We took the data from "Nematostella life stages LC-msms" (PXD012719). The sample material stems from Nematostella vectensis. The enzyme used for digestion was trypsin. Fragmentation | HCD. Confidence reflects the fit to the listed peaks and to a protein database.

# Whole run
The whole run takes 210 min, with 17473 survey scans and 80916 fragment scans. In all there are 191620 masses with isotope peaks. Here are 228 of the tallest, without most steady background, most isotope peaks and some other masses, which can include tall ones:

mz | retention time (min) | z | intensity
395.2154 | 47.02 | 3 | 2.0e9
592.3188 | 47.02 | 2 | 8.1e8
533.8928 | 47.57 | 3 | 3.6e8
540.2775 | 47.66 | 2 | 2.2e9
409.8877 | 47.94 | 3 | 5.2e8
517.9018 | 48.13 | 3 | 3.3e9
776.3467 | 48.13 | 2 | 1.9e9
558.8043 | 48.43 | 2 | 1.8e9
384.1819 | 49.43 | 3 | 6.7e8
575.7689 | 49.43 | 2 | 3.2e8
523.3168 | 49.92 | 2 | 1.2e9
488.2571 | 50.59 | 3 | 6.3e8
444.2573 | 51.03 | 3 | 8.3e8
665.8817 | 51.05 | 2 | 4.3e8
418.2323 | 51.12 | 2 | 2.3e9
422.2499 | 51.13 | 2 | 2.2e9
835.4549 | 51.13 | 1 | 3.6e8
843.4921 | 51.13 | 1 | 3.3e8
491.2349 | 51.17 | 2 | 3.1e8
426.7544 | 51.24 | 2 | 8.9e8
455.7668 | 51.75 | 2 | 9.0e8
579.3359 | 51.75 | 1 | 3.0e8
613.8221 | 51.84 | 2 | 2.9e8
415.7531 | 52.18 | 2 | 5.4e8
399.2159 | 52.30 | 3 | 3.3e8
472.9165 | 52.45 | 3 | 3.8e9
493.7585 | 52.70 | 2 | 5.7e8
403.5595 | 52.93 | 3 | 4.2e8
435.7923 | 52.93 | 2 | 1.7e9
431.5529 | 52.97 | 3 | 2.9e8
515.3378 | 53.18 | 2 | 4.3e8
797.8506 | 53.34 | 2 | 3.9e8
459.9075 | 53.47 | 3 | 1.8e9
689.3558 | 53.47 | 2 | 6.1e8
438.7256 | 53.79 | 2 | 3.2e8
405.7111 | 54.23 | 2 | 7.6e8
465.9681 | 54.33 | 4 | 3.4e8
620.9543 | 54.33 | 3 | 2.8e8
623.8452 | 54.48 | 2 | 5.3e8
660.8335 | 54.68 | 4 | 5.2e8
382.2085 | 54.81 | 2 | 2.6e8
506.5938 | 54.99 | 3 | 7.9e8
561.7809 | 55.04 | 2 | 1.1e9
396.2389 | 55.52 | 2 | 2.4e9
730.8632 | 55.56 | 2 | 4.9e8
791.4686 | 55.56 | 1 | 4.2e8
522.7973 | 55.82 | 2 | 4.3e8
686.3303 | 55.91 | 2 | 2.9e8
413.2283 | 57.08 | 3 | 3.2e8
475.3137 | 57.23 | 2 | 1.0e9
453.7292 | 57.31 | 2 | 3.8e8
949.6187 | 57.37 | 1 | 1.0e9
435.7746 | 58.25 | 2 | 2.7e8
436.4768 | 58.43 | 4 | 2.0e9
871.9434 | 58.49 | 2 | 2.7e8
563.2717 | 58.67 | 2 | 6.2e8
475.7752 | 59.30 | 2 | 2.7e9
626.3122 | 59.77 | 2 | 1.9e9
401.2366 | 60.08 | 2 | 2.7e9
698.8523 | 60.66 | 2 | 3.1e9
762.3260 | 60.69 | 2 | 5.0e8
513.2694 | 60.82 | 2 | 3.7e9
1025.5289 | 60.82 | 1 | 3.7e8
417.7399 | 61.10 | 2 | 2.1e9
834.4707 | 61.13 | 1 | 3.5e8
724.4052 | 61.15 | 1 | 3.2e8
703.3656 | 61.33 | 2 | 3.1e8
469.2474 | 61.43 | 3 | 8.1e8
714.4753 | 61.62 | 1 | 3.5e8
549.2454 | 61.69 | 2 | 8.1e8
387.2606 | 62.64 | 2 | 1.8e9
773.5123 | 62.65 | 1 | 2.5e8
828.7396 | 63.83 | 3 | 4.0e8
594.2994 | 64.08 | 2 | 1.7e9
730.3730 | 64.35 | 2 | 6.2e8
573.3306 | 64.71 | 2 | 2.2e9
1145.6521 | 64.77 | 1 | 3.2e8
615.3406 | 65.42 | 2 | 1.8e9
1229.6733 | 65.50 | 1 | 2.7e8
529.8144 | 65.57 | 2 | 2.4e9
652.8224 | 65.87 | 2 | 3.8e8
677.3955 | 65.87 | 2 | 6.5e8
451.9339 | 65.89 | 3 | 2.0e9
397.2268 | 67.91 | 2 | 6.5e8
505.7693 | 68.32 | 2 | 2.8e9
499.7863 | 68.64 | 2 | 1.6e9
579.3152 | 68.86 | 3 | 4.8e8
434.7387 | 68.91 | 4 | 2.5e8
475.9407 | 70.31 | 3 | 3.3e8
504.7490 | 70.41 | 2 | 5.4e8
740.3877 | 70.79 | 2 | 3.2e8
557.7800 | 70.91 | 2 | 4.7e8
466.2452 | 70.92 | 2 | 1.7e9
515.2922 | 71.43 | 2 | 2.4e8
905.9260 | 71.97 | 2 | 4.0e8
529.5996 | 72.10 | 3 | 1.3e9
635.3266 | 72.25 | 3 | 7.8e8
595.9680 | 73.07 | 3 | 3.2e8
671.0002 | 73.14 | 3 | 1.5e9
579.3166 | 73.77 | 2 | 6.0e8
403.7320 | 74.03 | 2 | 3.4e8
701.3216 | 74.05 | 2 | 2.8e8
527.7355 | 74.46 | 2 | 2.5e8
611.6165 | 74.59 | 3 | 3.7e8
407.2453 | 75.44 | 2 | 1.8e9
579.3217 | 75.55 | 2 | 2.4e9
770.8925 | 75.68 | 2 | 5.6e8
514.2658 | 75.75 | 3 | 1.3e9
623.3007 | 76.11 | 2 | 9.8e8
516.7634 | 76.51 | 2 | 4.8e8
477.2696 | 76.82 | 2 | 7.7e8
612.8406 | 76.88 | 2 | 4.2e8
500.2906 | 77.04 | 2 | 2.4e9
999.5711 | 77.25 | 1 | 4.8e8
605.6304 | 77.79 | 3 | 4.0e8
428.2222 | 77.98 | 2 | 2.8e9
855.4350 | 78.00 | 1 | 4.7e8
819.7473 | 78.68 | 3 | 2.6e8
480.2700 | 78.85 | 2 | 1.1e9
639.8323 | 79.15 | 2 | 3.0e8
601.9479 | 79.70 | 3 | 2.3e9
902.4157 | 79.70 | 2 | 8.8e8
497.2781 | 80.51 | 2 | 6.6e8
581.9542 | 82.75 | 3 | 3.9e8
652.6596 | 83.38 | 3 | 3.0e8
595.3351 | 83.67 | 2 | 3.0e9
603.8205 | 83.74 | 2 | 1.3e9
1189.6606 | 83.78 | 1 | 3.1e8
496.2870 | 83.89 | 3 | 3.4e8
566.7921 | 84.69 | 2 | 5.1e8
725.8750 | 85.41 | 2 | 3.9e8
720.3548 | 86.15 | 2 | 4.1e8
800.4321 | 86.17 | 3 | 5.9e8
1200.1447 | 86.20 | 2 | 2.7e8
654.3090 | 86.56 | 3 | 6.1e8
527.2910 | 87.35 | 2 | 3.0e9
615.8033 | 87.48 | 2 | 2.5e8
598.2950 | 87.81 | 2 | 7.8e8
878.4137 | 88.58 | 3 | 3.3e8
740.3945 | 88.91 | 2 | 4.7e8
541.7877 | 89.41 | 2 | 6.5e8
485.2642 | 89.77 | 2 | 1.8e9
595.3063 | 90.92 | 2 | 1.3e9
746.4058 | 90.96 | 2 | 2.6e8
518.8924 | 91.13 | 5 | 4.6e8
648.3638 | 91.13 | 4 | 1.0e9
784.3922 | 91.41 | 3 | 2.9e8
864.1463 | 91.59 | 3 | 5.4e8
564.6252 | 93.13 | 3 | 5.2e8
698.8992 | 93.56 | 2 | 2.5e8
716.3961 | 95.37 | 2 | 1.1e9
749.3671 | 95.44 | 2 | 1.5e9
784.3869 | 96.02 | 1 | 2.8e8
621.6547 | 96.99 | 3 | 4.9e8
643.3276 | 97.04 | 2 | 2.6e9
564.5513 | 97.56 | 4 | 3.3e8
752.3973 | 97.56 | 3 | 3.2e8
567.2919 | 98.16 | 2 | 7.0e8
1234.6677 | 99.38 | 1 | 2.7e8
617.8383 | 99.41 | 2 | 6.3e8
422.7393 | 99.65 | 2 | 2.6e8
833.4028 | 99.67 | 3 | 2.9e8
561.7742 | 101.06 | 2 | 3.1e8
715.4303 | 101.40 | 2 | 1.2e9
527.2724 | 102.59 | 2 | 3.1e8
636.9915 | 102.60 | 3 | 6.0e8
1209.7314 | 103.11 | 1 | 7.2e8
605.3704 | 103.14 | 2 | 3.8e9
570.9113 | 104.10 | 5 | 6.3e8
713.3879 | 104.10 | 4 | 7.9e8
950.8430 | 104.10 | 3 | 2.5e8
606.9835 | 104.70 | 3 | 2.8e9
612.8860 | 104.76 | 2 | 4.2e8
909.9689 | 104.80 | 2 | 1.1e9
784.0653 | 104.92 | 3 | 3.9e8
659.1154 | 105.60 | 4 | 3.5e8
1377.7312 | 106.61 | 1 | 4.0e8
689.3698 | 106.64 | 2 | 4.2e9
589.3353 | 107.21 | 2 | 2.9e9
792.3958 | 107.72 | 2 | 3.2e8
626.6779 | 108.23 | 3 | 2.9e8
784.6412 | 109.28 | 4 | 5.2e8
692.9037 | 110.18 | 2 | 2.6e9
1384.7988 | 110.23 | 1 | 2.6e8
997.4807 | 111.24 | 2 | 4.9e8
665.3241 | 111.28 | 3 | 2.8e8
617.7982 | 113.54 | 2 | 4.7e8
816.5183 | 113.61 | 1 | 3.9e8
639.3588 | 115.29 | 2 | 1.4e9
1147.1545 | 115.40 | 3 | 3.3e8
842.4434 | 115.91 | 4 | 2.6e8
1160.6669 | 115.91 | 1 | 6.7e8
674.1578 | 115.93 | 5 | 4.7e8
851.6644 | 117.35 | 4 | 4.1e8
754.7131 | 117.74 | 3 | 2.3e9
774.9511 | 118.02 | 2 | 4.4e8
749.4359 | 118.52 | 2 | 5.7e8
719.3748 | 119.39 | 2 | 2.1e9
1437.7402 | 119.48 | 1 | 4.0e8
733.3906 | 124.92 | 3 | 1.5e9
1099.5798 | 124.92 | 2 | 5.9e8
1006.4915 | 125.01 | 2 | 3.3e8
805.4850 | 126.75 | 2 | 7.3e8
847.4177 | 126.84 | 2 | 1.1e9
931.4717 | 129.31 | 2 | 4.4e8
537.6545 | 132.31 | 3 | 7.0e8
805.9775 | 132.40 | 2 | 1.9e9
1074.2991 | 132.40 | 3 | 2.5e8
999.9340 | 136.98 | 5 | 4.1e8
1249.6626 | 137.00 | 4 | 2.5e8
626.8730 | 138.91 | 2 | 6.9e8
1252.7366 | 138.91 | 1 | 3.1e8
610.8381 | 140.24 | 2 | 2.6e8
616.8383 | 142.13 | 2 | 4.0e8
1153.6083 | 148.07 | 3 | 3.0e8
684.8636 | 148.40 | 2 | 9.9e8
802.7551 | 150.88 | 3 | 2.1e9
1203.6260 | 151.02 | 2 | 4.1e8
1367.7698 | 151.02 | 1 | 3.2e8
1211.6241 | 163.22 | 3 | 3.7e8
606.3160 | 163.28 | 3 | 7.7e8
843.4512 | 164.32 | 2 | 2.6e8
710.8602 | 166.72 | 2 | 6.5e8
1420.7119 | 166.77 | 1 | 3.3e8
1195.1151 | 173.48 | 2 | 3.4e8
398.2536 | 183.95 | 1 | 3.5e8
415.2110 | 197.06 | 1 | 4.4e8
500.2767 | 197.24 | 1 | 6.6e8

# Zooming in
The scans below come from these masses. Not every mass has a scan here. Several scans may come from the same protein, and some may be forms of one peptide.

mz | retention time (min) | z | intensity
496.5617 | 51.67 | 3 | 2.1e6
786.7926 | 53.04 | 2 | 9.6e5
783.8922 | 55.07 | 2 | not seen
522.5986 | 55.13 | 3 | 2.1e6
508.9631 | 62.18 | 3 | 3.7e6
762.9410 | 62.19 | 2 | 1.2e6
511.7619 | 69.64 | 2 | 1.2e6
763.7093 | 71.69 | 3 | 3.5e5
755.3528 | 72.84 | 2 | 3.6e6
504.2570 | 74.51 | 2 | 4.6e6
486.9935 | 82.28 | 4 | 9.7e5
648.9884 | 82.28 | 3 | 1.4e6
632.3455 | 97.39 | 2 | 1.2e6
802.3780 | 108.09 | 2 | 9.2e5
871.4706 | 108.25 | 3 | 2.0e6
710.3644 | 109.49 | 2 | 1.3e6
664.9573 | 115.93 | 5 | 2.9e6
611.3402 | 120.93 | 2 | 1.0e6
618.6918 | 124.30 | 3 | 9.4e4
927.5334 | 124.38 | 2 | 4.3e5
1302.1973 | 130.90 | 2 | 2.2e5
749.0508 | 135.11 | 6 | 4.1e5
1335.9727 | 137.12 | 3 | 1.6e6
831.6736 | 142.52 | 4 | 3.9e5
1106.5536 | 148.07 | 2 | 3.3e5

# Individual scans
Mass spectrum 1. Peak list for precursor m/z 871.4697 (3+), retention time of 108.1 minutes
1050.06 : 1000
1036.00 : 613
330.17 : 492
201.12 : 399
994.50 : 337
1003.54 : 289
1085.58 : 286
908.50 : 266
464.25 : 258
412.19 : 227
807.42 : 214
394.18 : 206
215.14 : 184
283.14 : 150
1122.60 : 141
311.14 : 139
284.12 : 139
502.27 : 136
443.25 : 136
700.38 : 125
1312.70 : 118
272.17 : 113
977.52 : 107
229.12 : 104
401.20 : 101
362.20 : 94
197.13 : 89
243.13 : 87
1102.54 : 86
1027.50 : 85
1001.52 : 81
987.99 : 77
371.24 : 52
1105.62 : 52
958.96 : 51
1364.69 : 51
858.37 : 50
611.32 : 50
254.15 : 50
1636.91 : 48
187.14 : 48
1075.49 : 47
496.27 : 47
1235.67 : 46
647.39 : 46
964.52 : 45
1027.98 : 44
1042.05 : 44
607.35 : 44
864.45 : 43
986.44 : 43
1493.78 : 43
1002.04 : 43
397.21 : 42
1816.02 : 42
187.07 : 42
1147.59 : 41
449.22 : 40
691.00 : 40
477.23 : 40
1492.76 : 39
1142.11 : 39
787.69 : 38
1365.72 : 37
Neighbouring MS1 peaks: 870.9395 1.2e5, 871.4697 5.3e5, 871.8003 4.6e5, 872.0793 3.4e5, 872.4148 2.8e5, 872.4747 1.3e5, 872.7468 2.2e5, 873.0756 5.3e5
Sequences that fit:
1) TVEIAPGEPLLQEIKPTGQFPGYK: firm, 99%
Interpreted peaks: {"187.07": "internal GE", "201.12": "b2", "215.14": "internal EI-CO", "229.12": "internal VE", "243.13": "internal EI", "284.12": "internal PGE", "330.17": "b3", "397.21": "internal GEPL", "443.25": "b4", "464.25": "y4", "496.27": "b5-H2O", "607.35": "internal PGEPLL", "611.32": "y5", "908.50": "y16++", "994.50": "y9", "1050.06": "y19++", "1085.58": "y20++", "1122.60": "y10", "1235.67": "y11", "1492.76": "y13", "1816.02": "y16"}

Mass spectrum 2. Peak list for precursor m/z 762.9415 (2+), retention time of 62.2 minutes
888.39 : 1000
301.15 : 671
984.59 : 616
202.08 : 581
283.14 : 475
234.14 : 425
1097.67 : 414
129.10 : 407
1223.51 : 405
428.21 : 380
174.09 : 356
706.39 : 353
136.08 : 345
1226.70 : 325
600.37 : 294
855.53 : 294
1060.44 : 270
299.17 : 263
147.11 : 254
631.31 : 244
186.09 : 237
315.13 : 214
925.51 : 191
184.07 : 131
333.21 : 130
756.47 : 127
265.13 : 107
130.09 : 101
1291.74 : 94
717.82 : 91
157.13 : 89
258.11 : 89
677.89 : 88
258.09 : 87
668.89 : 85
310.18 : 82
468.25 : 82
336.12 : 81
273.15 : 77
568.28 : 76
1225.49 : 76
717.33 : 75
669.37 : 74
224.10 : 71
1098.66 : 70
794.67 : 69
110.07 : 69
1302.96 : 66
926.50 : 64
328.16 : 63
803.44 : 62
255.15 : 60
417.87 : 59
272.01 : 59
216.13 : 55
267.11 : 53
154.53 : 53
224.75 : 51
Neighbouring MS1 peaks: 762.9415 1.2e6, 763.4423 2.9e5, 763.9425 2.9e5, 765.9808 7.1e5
Sequences that fit:
1) IGQEIEVRPGIVSK: firm, 99%
Interpreted peaks: {"129.10": "y1-H2O", "130.09": "y1-NH3", "147.11": "y1", "216.13": "y2-H2O", "234.14": "y2", "299.17": "b3", "315.13": "internal GQE", "333.21": "y3", "428.21": "b4", "600.37": "y6", "668.89": "y12-H2O++", "669.37": "y12-NH3++", "677.89": "y12++", "706.39": "y13++", "756.47": "y7", "855.53": "y8", "925.51": "b8", "984.59": "y9", "1097.67": "y10", "1226.70": "y11", "1291.74": "b12"}

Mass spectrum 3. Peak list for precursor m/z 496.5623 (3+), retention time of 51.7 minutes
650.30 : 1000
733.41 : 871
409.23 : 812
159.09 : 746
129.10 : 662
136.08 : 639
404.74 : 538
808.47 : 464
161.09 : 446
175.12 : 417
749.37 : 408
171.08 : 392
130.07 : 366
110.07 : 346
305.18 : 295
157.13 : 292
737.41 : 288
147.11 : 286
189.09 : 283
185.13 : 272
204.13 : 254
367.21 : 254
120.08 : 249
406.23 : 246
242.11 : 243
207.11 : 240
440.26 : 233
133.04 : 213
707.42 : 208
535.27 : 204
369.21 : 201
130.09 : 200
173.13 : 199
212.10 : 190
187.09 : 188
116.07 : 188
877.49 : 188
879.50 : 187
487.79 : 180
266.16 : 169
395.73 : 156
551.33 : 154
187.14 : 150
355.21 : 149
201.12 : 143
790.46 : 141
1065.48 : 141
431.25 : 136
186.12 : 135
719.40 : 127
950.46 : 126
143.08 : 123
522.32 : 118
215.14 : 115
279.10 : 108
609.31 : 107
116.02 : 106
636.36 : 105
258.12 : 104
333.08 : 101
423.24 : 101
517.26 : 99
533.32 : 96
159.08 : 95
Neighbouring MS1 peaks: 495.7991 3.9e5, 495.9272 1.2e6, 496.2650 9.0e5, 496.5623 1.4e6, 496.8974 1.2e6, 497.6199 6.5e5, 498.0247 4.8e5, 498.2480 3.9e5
Sequences that fit:
1) TSAYDGC[Carbamidomethyl]PNLPHR: firm, 99%
Interpreted peaks: {"110.07": "immonium H", "133.04": "immonium C(cam)", "136.08": "immonium Y", "161.09": "a2", "171.08": "b2-H2O", "175.12": "y1", "189.09": "b2", "242.11": "b3-H2O", "333.08": "internal DGC[Carbamidomethyl]", "367.21": "y6++", "409.23": "y3", "522.32": "y4", "650.30": "y11++", "733.41": "y6", "950.46": "y8", "1065.48": "y9"}

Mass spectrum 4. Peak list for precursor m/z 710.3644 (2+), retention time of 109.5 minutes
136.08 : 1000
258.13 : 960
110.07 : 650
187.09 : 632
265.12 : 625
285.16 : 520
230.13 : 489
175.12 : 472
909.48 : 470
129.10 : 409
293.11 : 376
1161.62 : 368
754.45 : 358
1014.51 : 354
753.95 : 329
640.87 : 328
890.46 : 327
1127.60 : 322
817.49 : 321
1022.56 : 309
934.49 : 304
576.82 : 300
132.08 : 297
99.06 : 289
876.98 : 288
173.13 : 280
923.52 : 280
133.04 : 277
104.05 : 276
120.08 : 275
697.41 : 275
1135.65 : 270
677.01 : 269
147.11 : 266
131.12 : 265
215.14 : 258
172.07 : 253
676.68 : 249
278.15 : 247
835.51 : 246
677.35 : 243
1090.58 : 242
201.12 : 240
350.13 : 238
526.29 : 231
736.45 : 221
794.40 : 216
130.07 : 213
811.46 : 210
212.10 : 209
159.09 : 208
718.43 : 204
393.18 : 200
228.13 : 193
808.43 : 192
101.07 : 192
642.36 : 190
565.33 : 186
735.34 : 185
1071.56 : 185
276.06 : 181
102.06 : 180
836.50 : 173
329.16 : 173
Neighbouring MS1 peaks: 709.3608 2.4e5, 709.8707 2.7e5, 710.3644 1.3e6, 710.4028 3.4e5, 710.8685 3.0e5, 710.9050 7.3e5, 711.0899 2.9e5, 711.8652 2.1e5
Sequences that fit:
1) YEGFSTAVTGLFK: firm, 99%
Interpreted peaks: {"102.06": "immonium E", "120.08": "immonium F", "129.10": "y1-H2O", "136.08": "immonium Y", "147.11": "y1", "265.12": "a2", "293.11": "b2", "350.13": "b3", "565.33": "y5", "923.52": "y9", "1127.60": "y11"}

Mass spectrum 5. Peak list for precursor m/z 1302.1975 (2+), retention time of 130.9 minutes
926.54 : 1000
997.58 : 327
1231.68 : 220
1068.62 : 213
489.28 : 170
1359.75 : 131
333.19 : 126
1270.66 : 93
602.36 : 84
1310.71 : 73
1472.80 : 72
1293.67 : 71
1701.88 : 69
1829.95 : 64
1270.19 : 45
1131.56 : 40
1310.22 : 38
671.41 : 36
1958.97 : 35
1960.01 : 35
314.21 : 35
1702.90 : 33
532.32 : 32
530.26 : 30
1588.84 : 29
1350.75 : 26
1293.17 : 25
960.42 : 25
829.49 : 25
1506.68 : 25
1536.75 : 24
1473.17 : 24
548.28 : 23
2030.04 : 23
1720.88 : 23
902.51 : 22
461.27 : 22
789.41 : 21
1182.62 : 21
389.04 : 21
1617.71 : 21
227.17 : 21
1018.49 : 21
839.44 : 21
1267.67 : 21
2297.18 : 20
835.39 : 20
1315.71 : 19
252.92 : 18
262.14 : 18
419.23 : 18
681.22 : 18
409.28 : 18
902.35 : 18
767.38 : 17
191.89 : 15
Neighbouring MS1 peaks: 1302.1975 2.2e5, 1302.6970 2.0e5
Sequences that fit:
1) IISLFAEQNDLQYAAPGGLIGVGTR: firm, 99%
Interpreted peaks: {"227.17": "b2", "314.21": "b3", "333.19": "y3", "409.28": "b4-H2O", "419.23": "internal SLFA", "461.27": "internal ISLF", "489.28": "y5", "602.36": "y6", "829.49": "y9", "926.54": "y10", "997.58": "y11", "1068.62": "y12", "1131.56": "b10", "1231.68": "y13", "1293.17": "parent-H2O++", "1293.67": "parent-NH3++", "1359.75": "y14", "1701.88": "y17", "1829.95": "y18", "1958.97": "y19", "2030.04": "y20"}

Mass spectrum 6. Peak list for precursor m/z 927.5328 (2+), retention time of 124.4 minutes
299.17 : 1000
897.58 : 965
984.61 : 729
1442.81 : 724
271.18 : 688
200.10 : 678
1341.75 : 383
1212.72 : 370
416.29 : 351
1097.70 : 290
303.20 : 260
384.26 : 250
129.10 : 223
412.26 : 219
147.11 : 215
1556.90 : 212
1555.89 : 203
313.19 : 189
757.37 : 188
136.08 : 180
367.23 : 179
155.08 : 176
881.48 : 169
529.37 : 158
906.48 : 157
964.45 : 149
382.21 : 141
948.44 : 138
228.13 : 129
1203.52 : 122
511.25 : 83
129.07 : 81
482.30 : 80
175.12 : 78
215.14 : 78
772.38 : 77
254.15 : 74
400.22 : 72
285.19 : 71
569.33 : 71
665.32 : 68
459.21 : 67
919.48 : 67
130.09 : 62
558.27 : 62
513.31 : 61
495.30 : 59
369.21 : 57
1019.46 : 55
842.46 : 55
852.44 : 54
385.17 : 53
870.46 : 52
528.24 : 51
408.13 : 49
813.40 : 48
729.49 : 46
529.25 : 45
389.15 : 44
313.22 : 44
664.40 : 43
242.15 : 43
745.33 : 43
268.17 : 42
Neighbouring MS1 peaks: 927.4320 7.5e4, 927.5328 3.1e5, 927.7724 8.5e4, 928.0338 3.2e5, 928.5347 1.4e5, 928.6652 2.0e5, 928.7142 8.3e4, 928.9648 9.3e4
Sequences that fit:
1) AGAVITEDLSPASLIIGVK: firm, 99%
Interpreted peaks: {"129.07": "b2", "129.10": "y1-H2O", "130.09": "y1-NH3", "147.11": "y1", "200.10": "b3", "215.14": "internal IT", "228.13": "internal GAV", "271.18": "a4", "285.19": "y3-H2O", "299.17": "b4", "303.20": "y3", "369.21": "internal LSPA", "384.26": "a5", "412.26": "b5", "416.29": "y4", "459.21": "internal ITED", "482.30": "internal PASLI", "495.30": "b6-H2O", "513.31": "b6", "529.37": "y5", "729.49": "y7", "757.37": "b8", "842.46": "a9", "852.44": "b9-H2O", "870.46": "b9", "897.58": "y9", "984.61": "y10", "1097.70": "y11", "1212.72": "y12", "1341.75": "y13", "1442.81": "y14", "1555.89": "y15", "1556.90": "y15 M+1"}

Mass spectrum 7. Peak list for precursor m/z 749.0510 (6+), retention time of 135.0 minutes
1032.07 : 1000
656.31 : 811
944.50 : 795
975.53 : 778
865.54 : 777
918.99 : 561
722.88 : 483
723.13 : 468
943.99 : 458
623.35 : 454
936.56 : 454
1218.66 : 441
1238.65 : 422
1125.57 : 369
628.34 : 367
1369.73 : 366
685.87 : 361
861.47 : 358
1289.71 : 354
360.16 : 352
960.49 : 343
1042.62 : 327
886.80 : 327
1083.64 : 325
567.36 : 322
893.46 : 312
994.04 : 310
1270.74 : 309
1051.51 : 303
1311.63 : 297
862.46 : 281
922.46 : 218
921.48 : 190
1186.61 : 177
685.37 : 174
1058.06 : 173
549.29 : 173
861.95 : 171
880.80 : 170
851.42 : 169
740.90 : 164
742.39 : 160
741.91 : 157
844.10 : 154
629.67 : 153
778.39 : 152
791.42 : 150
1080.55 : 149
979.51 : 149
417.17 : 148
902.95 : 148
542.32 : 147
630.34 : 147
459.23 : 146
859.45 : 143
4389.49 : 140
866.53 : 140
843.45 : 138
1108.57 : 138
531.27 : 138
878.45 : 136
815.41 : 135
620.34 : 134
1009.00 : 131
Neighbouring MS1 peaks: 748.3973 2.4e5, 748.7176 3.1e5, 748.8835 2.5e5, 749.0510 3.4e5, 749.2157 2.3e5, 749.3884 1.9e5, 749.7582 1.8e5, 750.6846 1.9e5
Sequences that fit:
1) LPEHFGPLSFIFTGSGNVSQGAQEVFQELPHLYVHPHELK picked at isotope +3: tentative, 45%
2) something unlisted: tentative, 55%
Interpreted peaks: {"623.35": "y5", "629.67": "y15+++", "685.37": "y11++", "685.87": "y11++ M+1", "741.91": "y12++", "742.39": "y6-H2O", "778.39": "b7", "861.47": "y14-H2O++", "861.95": "y14-NH3++", "862.46": "y14-NH3++ M+1", "943.99": "y15++", "944.50": "y15++ M+1", "960.49": "b9-H2O", "1058.06": "y17++", "1125.57": "b10", "1238.65": "b11", "1369.73": "y11"}

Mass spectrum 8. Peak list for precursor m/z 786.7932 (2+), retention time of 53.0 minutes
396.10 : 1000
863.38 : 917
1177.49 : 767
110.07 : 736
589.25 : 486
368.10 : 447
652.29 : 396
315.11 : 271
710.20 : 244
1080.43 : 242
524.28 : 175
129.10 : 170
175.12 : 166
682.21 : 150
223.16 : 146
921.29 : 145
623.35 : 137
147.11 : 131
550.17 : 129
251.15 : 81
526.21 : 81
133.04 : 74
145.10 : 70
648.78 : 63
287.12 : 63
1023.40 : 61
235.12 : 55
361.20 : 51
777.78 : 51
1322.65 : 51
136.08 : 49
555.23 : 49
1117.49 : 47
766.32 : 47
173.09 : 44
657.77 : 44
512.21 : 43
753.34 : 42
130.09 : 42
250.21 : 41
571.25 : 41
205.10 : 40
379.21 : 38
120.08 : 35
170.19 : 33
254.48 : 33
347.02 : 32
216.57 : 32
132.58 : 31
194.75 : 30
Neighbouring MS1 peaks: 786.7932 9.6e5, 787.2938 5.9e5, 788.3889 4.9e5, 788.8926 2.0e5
Sequences that fit:
1) C[Pyro-carbamidomethyl]DHPGC[Carbamidomethyl]PNPGC[Carbamidomethyl]YR: fair, 75%
2) something unlisted: speculative, 25%
Interpreted peaks: {"110.07": "immonium H", "133.04": "immonium C(cam)", "136.08": "immonium Y", "175.12": "y1", "235.12": "internal HP", "315.11": "internal PGC[Carbamidomethyl]", "368.10": "a3", "396.10": "b3", "512.21": "y8++", "526.21": "internal PGC[Carbamidomethyl]PN", "550.17": "b5", "555.23": "y4", "589.25": "y10++", "652.29": "y5", "657.77": "y11++", "682.21": "a6", "710.20": "b6", "766.32": "y6", "777.78": "parent-H2O++", "863.38": "y7", "921.29": "b8", "1023.40": "y8", "1080.43": "y9", "1177.49": "y10"}

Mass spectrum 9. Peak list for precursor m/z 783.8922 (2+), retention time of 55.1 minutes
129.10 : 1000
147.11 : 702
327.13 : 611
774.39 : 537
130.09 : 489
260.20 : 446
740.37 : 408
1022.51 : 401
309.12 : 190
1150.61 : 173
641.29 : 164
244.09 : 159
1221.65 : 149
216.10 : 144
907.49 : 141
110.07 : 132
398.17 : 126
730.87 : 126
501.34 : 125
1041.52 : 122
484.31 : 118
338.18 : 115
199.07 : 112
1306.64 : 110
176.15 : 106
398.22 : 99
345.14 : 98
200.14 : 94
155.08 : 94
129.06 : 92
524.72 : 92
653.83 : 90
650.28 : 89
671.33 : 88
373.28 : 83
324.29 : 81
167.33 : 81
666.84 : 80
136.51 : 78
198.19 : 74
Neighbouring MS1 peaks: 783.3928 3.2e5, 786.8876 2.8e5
Sequences that fit:
1) ESQAKDQYDQILK picked at isotope +1: firm, 99%
Interpreted peaks: {"129.10": "y1-H2O", "130.09": "y1-NH3", "147.11": "y1", "199.07": "b2-H2O", "200.14": "internal AK", "216.10": "internal SQ", "244.09": "internal DQ", "260.20": "y2", "327.13": "b3-H2O", "345.14": "b3", "373.28": "y3", "398.17": "b4-H2O", "484.31": "y4-NH3", "501.34": "y4", "524.72": "b9-NH3++", "641.29": "b6-H2O", "666.84": "y11-NH3++", "774.39": "parent-H2O++", "907.49": "y7", "1022.51": "y8", "1150.61": "y9", "1221.65": "y10"}

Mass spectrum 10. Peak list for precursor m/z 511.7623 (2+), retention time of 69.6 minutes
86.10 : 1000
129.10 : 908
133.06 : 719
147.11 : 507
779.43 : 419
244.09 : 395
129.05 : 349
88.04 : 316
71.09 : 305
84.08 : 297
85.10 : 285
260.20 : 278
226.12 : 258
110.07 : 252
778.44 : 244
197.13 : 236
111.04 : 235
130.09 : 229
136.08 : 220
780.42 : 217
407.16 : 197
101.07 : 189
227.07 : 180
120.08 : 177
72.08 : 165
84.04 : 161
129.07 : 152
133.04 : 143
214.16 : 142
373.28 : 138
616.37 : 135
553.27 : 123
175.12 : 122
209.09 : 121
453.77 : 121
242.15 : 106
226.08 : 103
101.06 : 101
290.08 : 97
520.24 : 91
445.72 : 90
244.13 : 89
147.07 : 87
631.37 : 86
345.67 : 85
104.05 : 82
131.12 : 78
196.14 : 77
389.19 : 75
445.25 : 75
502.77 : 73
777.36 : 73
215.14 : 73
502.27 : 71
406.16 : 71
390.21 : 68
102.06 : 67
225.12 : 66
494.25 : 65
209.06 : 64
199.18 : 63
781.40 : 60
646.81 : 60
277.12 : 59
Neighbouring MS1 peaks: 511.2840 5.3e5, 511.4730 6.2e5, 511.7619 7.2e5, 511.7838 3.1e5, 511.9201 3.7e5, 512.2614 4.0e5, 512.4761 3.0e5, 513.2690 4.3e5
Sequences that fit:
1) DQYDQILK: firm, 98%
Interpreted peaks: {"84.04": "immonium Q-NH3", "84.08": "immonium K-NH3", "86.10": "immonium L/I", "88.04": "a1", "101.07": "immonium Q", "129.10": "y1-H2O", "130.09": "y1-NH3", "136.08": "immonium Y", "147.11": "y1", "226.08": "b2-H2O", "227.07": "b2-NH3", "244.09": "b2", "260.20": "y2", "373.28": "y3", "407.16": "b3", "520.24": "internal YDQI", "616.37": "y5", "779.43": "y6"}

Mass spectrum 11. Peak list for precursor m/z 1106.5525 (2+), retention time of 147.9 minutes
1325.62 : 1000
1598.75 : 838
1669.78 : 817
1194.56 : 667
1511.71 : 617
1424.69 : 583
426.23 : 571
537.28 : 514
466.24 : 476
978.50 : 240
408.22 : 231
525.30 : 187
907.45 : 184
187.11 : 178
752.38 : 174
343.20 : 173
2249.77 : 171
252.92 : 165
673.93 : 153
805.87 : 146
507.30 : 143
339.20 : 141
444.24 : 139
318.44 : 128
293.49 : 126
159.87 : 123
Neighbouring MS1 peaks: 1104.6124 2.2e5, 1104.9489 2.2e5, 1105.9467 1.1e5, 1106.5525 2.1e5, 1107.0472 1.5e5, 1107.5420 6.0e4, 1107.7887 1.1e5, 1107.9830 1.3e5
Sequences that fit:
1) SVGVTVASSVMSEAEQLAGSFR: firm, 99%
Interpreted peaks: {"187.11": "b2", "343.20": "b4", "426.23": "b5-H2O", "444.24": "b5", "466.24": "y4", "525.30": "b6-H2O", "537.28": "y5", "907.45": "y8", "978.50": "y9", "1194.56": "y11", "1325.62": "y12", "1424.69": "y13", "1511.71": "y14", "1598.75": "y15", "1669.78": "y16"}

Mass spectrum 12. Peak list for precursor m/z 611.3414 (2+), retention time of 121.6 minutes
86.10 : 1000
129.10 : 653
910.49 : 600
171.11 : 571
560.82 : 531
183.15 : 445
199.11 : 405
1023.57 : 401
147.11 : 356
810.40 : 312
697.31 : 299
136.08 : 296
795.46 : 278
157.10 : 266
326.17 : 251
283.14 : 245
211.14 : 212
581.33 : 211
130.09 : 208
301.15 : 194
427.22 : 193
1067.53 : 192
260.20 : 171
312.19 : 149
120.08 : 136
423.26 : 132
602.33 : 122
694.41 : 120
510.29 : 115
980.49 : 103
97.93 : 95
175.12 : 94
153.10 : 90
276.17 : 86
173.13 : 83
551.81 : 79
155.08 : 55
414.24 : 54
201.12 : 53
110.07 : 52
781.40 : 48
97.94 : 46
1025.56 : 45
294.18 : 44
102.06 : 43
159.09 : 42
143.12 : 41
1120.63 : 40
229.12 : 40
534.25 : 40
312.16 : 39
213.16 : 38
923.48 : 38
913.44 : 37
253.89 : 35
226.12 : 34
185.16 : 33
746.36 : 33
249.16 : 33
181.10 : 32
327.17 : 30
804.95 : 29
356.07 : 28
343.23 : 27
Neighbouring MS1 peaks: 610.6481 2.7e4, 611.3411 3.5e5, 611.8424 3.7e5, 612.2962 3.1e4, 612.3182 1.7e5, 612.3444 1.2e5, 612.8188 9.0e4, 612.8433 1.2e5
Sequences that fit:
1) TPLDTLASYLK: firm, 99%
Interpreted peaks: {"86.10": "immonium L/I", "129.10": "y1-H2O", "130.09": "y1-NH3", "136.08": "immonium Y", "147.11": "y1", "171.11": "a2", "181.10": "b2-H2O", "183.15": "internal PL-CO", "199.11": "b2", "201.12": "internal LD-CO", "211.14": "internal PL", "229.12": "internal LD", "260.20": "y2", "294.18": "b3-H2O", "312.19": "b3", "326.17": "internal PLD", "423.26": "y3", "427.22": "b4", "510.29": "y4", "551.81": "y10-H2O++", "560.82": "y10++", "581.33": "y5", "602.33": "parent-H2O++", "694.41": "y6", "781.40": "b8-H2O", "795.46": "y7", "910.49": "y8", "1023.57": "y9", "1120.63": "y10"}

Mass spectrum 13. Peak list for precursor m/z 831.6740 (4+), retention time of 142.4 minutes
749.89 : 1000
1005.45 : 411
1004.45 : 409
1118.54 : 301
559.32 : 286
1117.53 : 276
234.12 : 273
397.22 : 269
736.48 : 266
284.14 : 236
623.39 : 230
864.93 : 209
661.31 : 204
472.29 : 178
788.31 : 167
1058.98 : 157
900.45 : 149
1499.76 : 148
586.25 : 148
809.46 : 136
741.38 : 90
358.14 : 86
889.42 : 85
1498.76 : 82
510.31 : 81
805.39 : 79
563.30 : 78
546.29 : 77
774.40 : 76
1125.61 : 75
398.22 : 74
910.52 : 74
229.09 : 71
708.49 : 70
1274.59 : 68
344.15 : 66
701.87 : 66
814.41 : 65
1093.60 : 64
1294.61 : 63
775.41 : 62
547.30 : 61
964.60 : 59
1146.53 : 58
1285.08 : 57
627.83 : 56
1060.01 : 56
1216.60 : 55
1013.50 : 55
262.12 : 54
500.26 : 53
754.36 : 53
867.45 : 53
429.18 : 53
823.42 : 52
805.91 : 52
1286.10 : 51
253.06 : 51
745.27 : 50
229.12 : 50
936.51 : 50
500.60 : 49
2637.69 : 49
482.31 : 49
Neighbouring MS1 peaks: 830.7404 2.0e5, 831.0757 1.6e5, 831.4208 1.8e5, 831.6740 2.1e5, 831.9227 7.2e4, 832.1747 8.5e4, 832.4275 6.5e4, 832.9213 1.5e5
Sequences that fit:
1) LLLPWLPEMIDSDATEPFESQTHLSPTVR picked at isotope +1: firm, 99%
Interpreted peaks: {"229.12": "internal ID", "284.14": "internal PW", "397.22": "internal LPW", "472.29": "y4", "500.26": "y13+++", "510.31": "internal LLPW", "559.32": "y5", "563.30": "y10++", "586.25": "internal PEMID", "623.39": "b5", "627.83": "y11++", "736.48": "b6", "741.38": "y13-NH3++", "749.89": "y13++", "754.36": "internal PWLPEM", "805.39": "y14-H2O++", "805.91": "y14-NH3++", "809.46": "y7", "814.41": "y14++", "864.93": "y15++", "900.45": "y16++", "910.52": "y8", "1058.98": "y19++", "1093.60": "b9", "1125.61": "y10", "1285.08": "y23-H2O++", "1498.76": "y13", "1499.76": "y13 M+1"}

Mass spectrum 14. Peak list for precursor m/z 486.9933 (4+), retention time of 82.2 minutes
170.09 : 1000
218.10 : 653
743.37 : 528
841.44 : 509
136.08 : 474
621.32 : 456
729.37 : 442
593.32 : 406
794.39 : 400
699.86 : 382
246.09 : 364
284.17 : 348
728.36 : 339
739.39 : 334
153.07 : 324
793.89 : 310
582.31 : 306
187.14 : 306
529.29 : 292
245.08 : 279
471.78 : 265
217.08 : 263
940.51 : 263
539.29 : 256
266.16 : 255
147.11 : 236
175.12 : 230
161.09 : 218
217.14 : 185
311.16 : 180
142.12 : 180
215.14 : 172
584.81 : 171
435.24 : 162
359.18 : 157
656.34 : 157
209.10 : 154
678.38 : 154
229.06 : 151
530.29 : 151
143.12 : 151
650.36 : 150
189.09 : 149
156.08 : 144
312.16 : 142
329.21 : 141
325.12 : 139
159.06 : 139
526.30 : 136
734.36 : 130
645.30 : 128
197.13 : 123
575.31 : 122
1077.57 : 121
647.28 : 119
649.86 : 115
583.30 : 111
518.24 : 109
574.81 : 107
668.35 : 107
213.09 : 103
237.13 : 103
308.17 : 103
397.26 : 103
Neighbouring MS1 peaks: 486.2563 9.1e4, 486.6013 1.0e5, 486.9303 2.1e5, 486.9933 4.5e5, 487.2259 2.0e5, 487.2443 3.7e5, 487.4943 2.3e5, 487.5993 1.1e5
Sequences that fit:
1) NMITSSYAHVLSDEIHK: firm, 99%
Interpreted peaks: {"136.08": "immonium Y", "147.11": "y1", "218.10": "a2", "229.06": "b2-NH3", "246.09": "b2", "266.16": "y2-H2O", "284.17": "y2", "308.17": "internal AHV", "359.18": "b3", "397.26": "y3", "526.30": "y4", "530.29": "y9-H2O++", "539.29": "y9++", "574.81": "y10++", "575.31": "y10++ M+1", "656.34": "y11++", "699.86": "y12++", "728.36": "y6", "734.36": "y13-H2O++", "743.37": "y13++", "793.89": "y14++", "794.39": "y14++ M+1", "841.44": "y7", "940.51": "y8", "1077.57": "y9"}

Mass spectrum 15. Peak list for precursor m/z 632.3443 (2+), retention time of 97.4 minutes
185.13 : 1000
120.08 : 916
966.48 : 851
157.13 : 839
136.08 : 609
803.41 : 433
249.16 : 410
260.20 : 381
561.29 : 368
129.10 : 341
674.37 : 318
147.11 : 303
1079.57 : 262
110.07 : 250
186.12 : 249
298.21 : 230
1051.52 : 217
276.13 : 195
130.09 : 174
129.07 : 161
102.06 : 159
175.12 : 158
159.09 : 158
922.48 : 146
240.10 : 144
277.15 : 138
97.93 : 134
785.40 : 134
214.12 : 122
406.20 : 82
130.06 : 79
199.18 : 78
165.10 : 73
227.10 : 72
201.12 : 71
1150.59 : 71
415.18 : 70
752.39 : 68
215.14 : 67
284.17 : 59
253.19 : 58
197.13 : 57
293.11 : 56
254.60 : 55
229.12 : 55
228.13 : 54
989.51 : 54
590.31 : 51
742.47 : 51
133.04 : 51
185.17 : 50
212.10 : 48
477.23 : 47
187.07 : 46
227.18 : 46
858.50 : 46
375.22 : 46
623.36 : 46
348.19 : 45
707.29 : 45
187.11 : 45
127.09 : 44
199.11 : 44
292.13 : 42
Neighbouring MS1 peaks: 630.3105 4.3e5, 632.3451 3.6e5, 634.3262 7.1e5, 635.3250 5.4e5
Sequences that fit:
1) LAIYELGEDIK: firm, 99%
Interpreted peaks: {"102.06": "immonium E", "129.10": "y1-H2O", "130.09": "y1-NH3", "136.08": "immonium Y", "147.11": "y1", "157.13": "a2", "185.13": "b2", "187.07": "internal GE", "201.12": "internal DI-CO", "229.12": "internal DI", "249.16": "internal IY-CO", "260.20": "y2", "277.15": "internal IY", "293.11": "internal YE", "298.21": "b3", "348.19": "internal AIY", "375.22": "y3", "406.20": "internal IYE", "415.18": "internal LGED", "477.23": "internal AIYE", "561.29": "y5", "590.31": "b5", "674.37": "y6", "785.40": "y7-H2O", "803.41": "y7", "966.48": "y8", "1079.57": "y9", "1150.59": "y10"}

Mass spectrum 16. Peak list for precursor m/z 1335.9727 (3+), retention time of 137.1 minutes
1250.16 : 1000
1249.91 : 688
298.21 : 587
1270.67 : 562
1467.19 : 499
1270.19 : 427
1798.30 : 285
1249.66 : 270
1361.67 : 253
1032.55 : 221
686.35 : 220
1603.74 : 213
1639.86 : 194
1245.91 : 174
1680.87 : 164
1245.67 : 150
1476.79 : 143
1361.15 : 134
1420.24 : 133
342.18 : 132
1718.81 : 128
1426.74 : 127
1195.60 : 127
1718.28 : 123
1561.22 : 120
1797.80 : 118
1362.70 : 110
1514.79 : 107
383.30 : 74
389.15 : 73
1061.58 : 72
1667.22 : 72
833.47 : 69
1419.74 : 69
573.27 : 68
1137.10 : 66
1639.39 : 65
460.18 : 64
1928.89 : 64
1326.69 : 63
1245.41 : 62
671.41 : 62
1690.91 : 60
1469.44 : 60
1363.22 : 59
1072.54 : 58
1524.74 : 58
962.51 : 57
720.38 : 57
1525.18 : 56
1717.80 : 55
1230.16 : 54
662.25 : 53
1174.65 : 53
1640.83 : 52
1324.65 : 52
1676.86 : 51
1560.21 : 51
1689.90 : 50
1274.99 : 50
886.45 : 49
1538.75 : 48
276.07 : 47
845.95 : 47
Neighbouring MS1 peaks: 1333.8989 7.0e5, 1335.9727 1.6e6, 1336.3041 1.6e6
Sequences that fit:
1) LLAIC[Carbamidomethyl]DISADPDGSLEFMKEC[Carbamidomethyl]TTIEYPFHLYDIK picked at isotope +1: good, 90%
Interpreted peaks: {"298.21": "b3", "389.15": "internal IC[Carbamidomethyl]D", "460.18": "internal AIC[Carbamidomethyl]D", "686.35": "b6", "1032.55": "y8", "1072.54": "b10", "1195.60": "y9", "1324.65": "y10", "1361.15": "y22++", "1419.74": "y11-H2O", "1467.19": "y24++", "1560.21": "y26++", "1603.74": "y27++", "1639.86": "y13", "1717.80": "y29++", "1797.80": "y30++", "1798.30": "y30++ M+1", "1928.89": "y15"}

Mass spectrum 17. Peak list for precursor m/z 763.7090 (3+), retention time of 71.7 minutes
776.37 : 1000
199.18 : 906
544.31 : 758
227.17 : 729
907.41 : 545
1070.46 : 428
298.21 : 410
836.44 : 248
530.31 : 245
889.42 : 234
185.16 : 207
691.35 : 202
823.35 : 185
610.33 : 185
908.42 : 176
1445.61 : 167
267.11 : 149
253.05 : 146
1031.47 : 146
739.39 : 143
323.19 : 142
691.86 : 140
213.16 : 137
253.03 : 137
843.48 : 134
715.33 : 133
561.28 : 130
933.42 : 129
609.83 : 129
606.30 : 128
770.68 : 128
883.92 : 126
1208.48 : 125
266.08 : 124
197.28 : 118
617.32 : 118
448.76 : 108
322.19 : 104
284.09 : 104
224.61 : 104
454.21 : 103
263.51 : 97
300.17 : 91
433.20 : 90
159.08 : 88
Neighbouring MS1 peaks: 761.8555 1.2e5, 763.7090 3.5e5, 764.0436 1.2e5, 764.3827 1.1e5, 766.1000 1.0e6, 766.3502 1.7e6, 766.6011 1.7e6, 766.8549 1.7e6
Sequences that fit:
1) LLALGHHTPFMYMGGTHNYK picked at isotope +1: good, 90%
Interpreted peaks: {"159.08": "internal GT", "199.18": "a2", "227.17": "b2", "298.21": "b3", "454.21": "y8++", "544.31": "b10++", "561.28": "y4", "609.83": "b11++", "610.33": "b11++ M+1", "691.35": "b12++", "776.37": "y7", "843.48": "b8", "907.41": "y8", "1031.47": "y18++", "1070.46": "y9", "1445.61": "y12"}

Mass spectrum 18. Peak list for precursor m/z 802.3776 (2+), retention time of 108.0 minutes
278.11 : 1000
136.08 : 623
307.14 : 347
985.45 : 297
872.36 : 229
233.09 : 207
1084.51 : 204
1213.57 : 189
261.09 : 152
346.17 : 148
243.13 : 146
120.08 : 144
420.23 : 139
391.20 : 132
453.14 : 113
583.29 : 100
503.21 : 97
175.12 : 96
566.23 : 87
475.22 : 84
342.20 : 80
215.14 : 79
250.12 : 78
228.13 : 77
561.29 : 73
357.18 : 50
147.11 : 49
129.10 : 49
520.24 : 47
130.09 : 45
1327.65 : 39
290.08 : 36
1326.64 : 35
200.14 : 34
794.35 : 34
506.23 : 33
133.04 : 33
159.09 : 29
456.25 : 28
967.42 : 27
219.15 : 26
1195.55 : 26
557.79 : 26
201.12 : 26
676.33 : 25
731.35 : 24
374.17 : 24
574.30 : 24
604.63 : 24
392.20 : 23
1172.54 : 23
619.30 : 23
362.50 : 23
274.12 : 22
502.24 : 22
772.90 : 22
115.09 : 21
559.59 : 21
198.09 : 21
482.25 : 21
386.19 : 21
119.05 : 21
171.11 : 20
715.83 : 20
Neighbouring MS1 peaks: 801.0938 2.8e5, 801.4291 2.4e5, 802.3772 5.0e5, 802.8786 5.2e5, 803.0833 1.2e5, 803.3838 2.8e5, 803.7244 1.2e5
Sequences that fit:
1) YNIEVIC[Carbamidomethyl]EYIC[Carbamidomethyl]K: firm, 99%
Interpreted peaks: {"129.10": "y1-H2O", "130.09": "y1-NH3", "133.04": "immonium C(cam)", "136.08": "immonium Y", "147.11": "y1", "200.14": "internal NI-CO", "215.14": "internal IE-CO", "228.13": "internal NI", "243.13": "internal IE", "250.12": "a2", "261.09": "b2-NH3", "274.12": "internal IC[Carbamidomethyl]", "278.11": "b2", "290.08": "internal C[Carbamidomethyl]E", "307.14": "y2", "342.20": "internal IEV", "357.18": "internal NIE", "374.17": "b3-NH3", "391.20": "b3", "420.23": "y3", "453.14": "internal C[Carbamidomethyl]EY", "456.25": "internal NIEV", "502.24": "b4-H2O", "503.21": "b4-NH3", "520.24": "b4", "566.23": "internal IC[Carbamidomethyl]EY", "583.29": "y4", "619.30": "b5", "872.36": "y6", "967.42": "y7-H2O", "985.45": "y7", "1084.51": "y8", "1195.55": "y9-H2O", "1213.57": "y9", "1326.64": "y10", "1327.65": "y10 M+1"}

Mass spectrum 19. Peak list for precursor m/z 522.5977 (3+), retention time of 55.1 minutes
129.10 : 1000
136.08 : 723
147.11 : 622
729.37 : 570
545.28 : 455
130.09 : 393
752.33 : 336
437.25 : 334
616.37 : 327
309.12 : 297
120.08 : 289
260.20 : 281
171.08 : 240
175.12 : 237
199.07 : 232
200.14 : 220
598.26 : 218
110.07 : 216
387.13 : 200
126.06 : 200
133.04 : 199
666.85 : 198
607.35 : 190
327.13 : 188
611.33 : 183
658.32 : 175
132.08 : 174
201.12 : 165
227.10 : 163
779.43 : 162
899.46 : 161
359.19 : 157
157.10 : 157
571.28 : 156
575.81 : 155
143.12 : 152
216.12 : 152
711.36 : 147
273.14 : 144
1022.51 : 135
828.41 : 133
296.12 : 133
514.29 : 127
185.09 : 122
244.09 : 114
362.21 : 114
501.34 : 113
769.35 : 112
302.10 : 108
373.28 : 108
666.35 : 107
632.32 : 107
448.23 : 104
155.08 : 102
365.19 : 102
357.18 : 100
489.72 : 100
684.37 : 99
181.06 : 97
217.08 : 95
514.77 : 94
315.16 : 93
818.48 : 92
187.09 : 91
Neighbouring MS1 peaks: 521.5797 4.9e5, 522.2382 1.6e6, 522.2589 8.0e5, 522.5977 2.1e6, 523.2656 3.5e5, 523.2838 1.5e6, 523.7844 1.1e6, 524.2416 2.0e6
Against scan 10, this peptide measures about 543.26 Da heavier. The peaks in common include that scan's y1, y2, y3, y5 and y6.
Sequences that fit:
1) ESQAKDQYDQILK: firm, 99%
Interpreted peaks: {"129.10": "y1-H2O", "130.09": "y1-NH3", "136.08": "immonium Y", "147.11": "y1", "199.07": "b2-H2O", "217.08": "b2", "260.20": "y2", "327.13": "b3-H2O", "357.18": "internal DQI", "373.28": "y3", "501.34": "y4", "575.81": "y9++", "611.33": "y10++", "616.37": "y5", "666.35": "y11-H2O++", "666.85": "y11-NH3++", "769.35": "b7-H2O", "779.43": "y6", "1022.51": "y8"}

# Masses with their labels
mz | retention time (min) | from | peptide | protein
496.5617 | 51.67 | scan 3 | TSAYDGC[Carbamidomethyl]PNLPHR | Uncharacterized protein (A7SDG1)
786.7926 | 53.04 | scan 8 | C[Pyro-carbamidomethyl]DHPGC[Carbamidomethyl]PNPGC[Carbamidomethyl]YR (uncertain) | protein-synthesizing GTPase (A7SBR9), if the peptide is right
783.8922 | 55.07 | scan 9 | ESQAKDQYDQILK picked at isotope +1 | protein-synthesizing GTPase (A7SBR9)
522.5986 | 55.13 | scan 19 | ESQAKDQYDQILK | protein-synthesizing GTPase (A7SBR9)
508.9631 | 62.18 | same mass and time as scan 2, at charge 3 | IGQEIEVRPGIVSK | protein-synthesizing GTPase (A7SBR9)
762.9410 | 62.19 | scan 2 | IGQEIEVRPGIVSK | protein-synthesizing GTPase (A7SBR9)
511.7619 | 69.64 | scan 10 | DQYDQILK | protein-synthesizing GTPase (A7SBR9)
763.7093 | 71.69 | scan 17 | LLALGHHTPFMYMGGTHNYK picked at isotope +1 | Uncharacterized protein (A7SDG1)
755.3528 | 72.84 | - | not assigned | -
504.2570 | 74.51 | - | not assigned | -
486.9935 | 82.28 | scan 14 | NMITSSYAHVLSDEIHK | Uncharacterized protein (A7SDG1)
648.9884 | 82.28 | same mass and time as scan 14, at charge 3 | NMITSSYAHVLSDEIHK | Uncharacterized protein (A7SDG1)
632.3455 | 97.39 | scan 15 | LAIYELGEDIK | Uncharacterized protein (A7SDG1)
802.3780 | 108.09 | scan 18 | YNIEVIC[Carbamidomethyl]EYIC[Carbamidomethyl]K | protein-synthesizing GTPase (A7SBR9)
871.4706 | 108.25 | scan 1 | TVEIAPGEPLLQEIKPTGQFPGYK | Uncharacterized protein (A7SDG1)
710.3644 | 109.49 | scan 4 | YEGFSTAVTGLFK | Uncharacterized protein (A7SDG1)
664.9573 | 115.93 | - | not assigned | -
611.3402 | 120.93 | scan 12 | TPLDTLASYLK | Uncharacterized protein (A7SDG1)
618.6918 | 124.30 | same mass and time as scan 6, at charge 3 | AGAVITEDLSPASLIIGVK | Uncharacterized protein (A7SDG1)
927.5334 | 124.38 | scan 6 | AGAVITEDLSPASLIIGVK | Uncharacterized protein (A7SDG1)
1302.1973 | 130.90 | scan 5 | IISLFAEQNDLQYAAPGGLIGVGTR | protein-synthesizing GTPase (A7SBR9)
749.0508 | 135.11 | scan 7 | LPEHFGPLSFIFTGSGNVSQGAQEVFQELPHLYVHPHELK picked at isotope +3 (only a guess) | Uncharacterized protein (A7SDG1), if the peptide is right
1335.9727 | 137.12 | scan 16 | LLAIC[Carbamidomethyl]DISADPDGSLEFMKEC[Carbamidomethyl]TTIEYPFHLYDIK picked at isotope +1 | Uncharacterized protein (A7SDG1)
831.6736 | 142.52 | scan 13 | LLLPWLPEMIDSDATEPFESQTHLSPTVR picked at isotope +1 | Uncharacterized protein (A7SDG1)
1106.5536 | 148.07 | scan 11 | SVGVTVASSVMSEAEQLAGSFR | Uncharacterized protein (A7SDG1)

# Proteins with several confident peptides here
- Scans 1, 3, 4, 6, 11, 12, 13, 14, 15, 16 and 17: 11 peptides of Uncharacterized protein (NEMVEDRAFT_v1g235305, A7SDG1). These scans cover residues 50-68, 145-164, 171-181, 310-356, 392-420, 485-506, 554-570, 655-678, 709-721 and 764-774 of its 860 residues. Scan 7 may belong here too.
- Scans 2, 5, 9, 10, 18 and 19: 5 peptides of protein-synthesizing GTPase (NEMVEDRAFT_v1g187927, A7SBR9). These scans cover residues 194-206, 227-238, 287-300 and 315-339 of its 466 residues. Scan 8 may belong here too.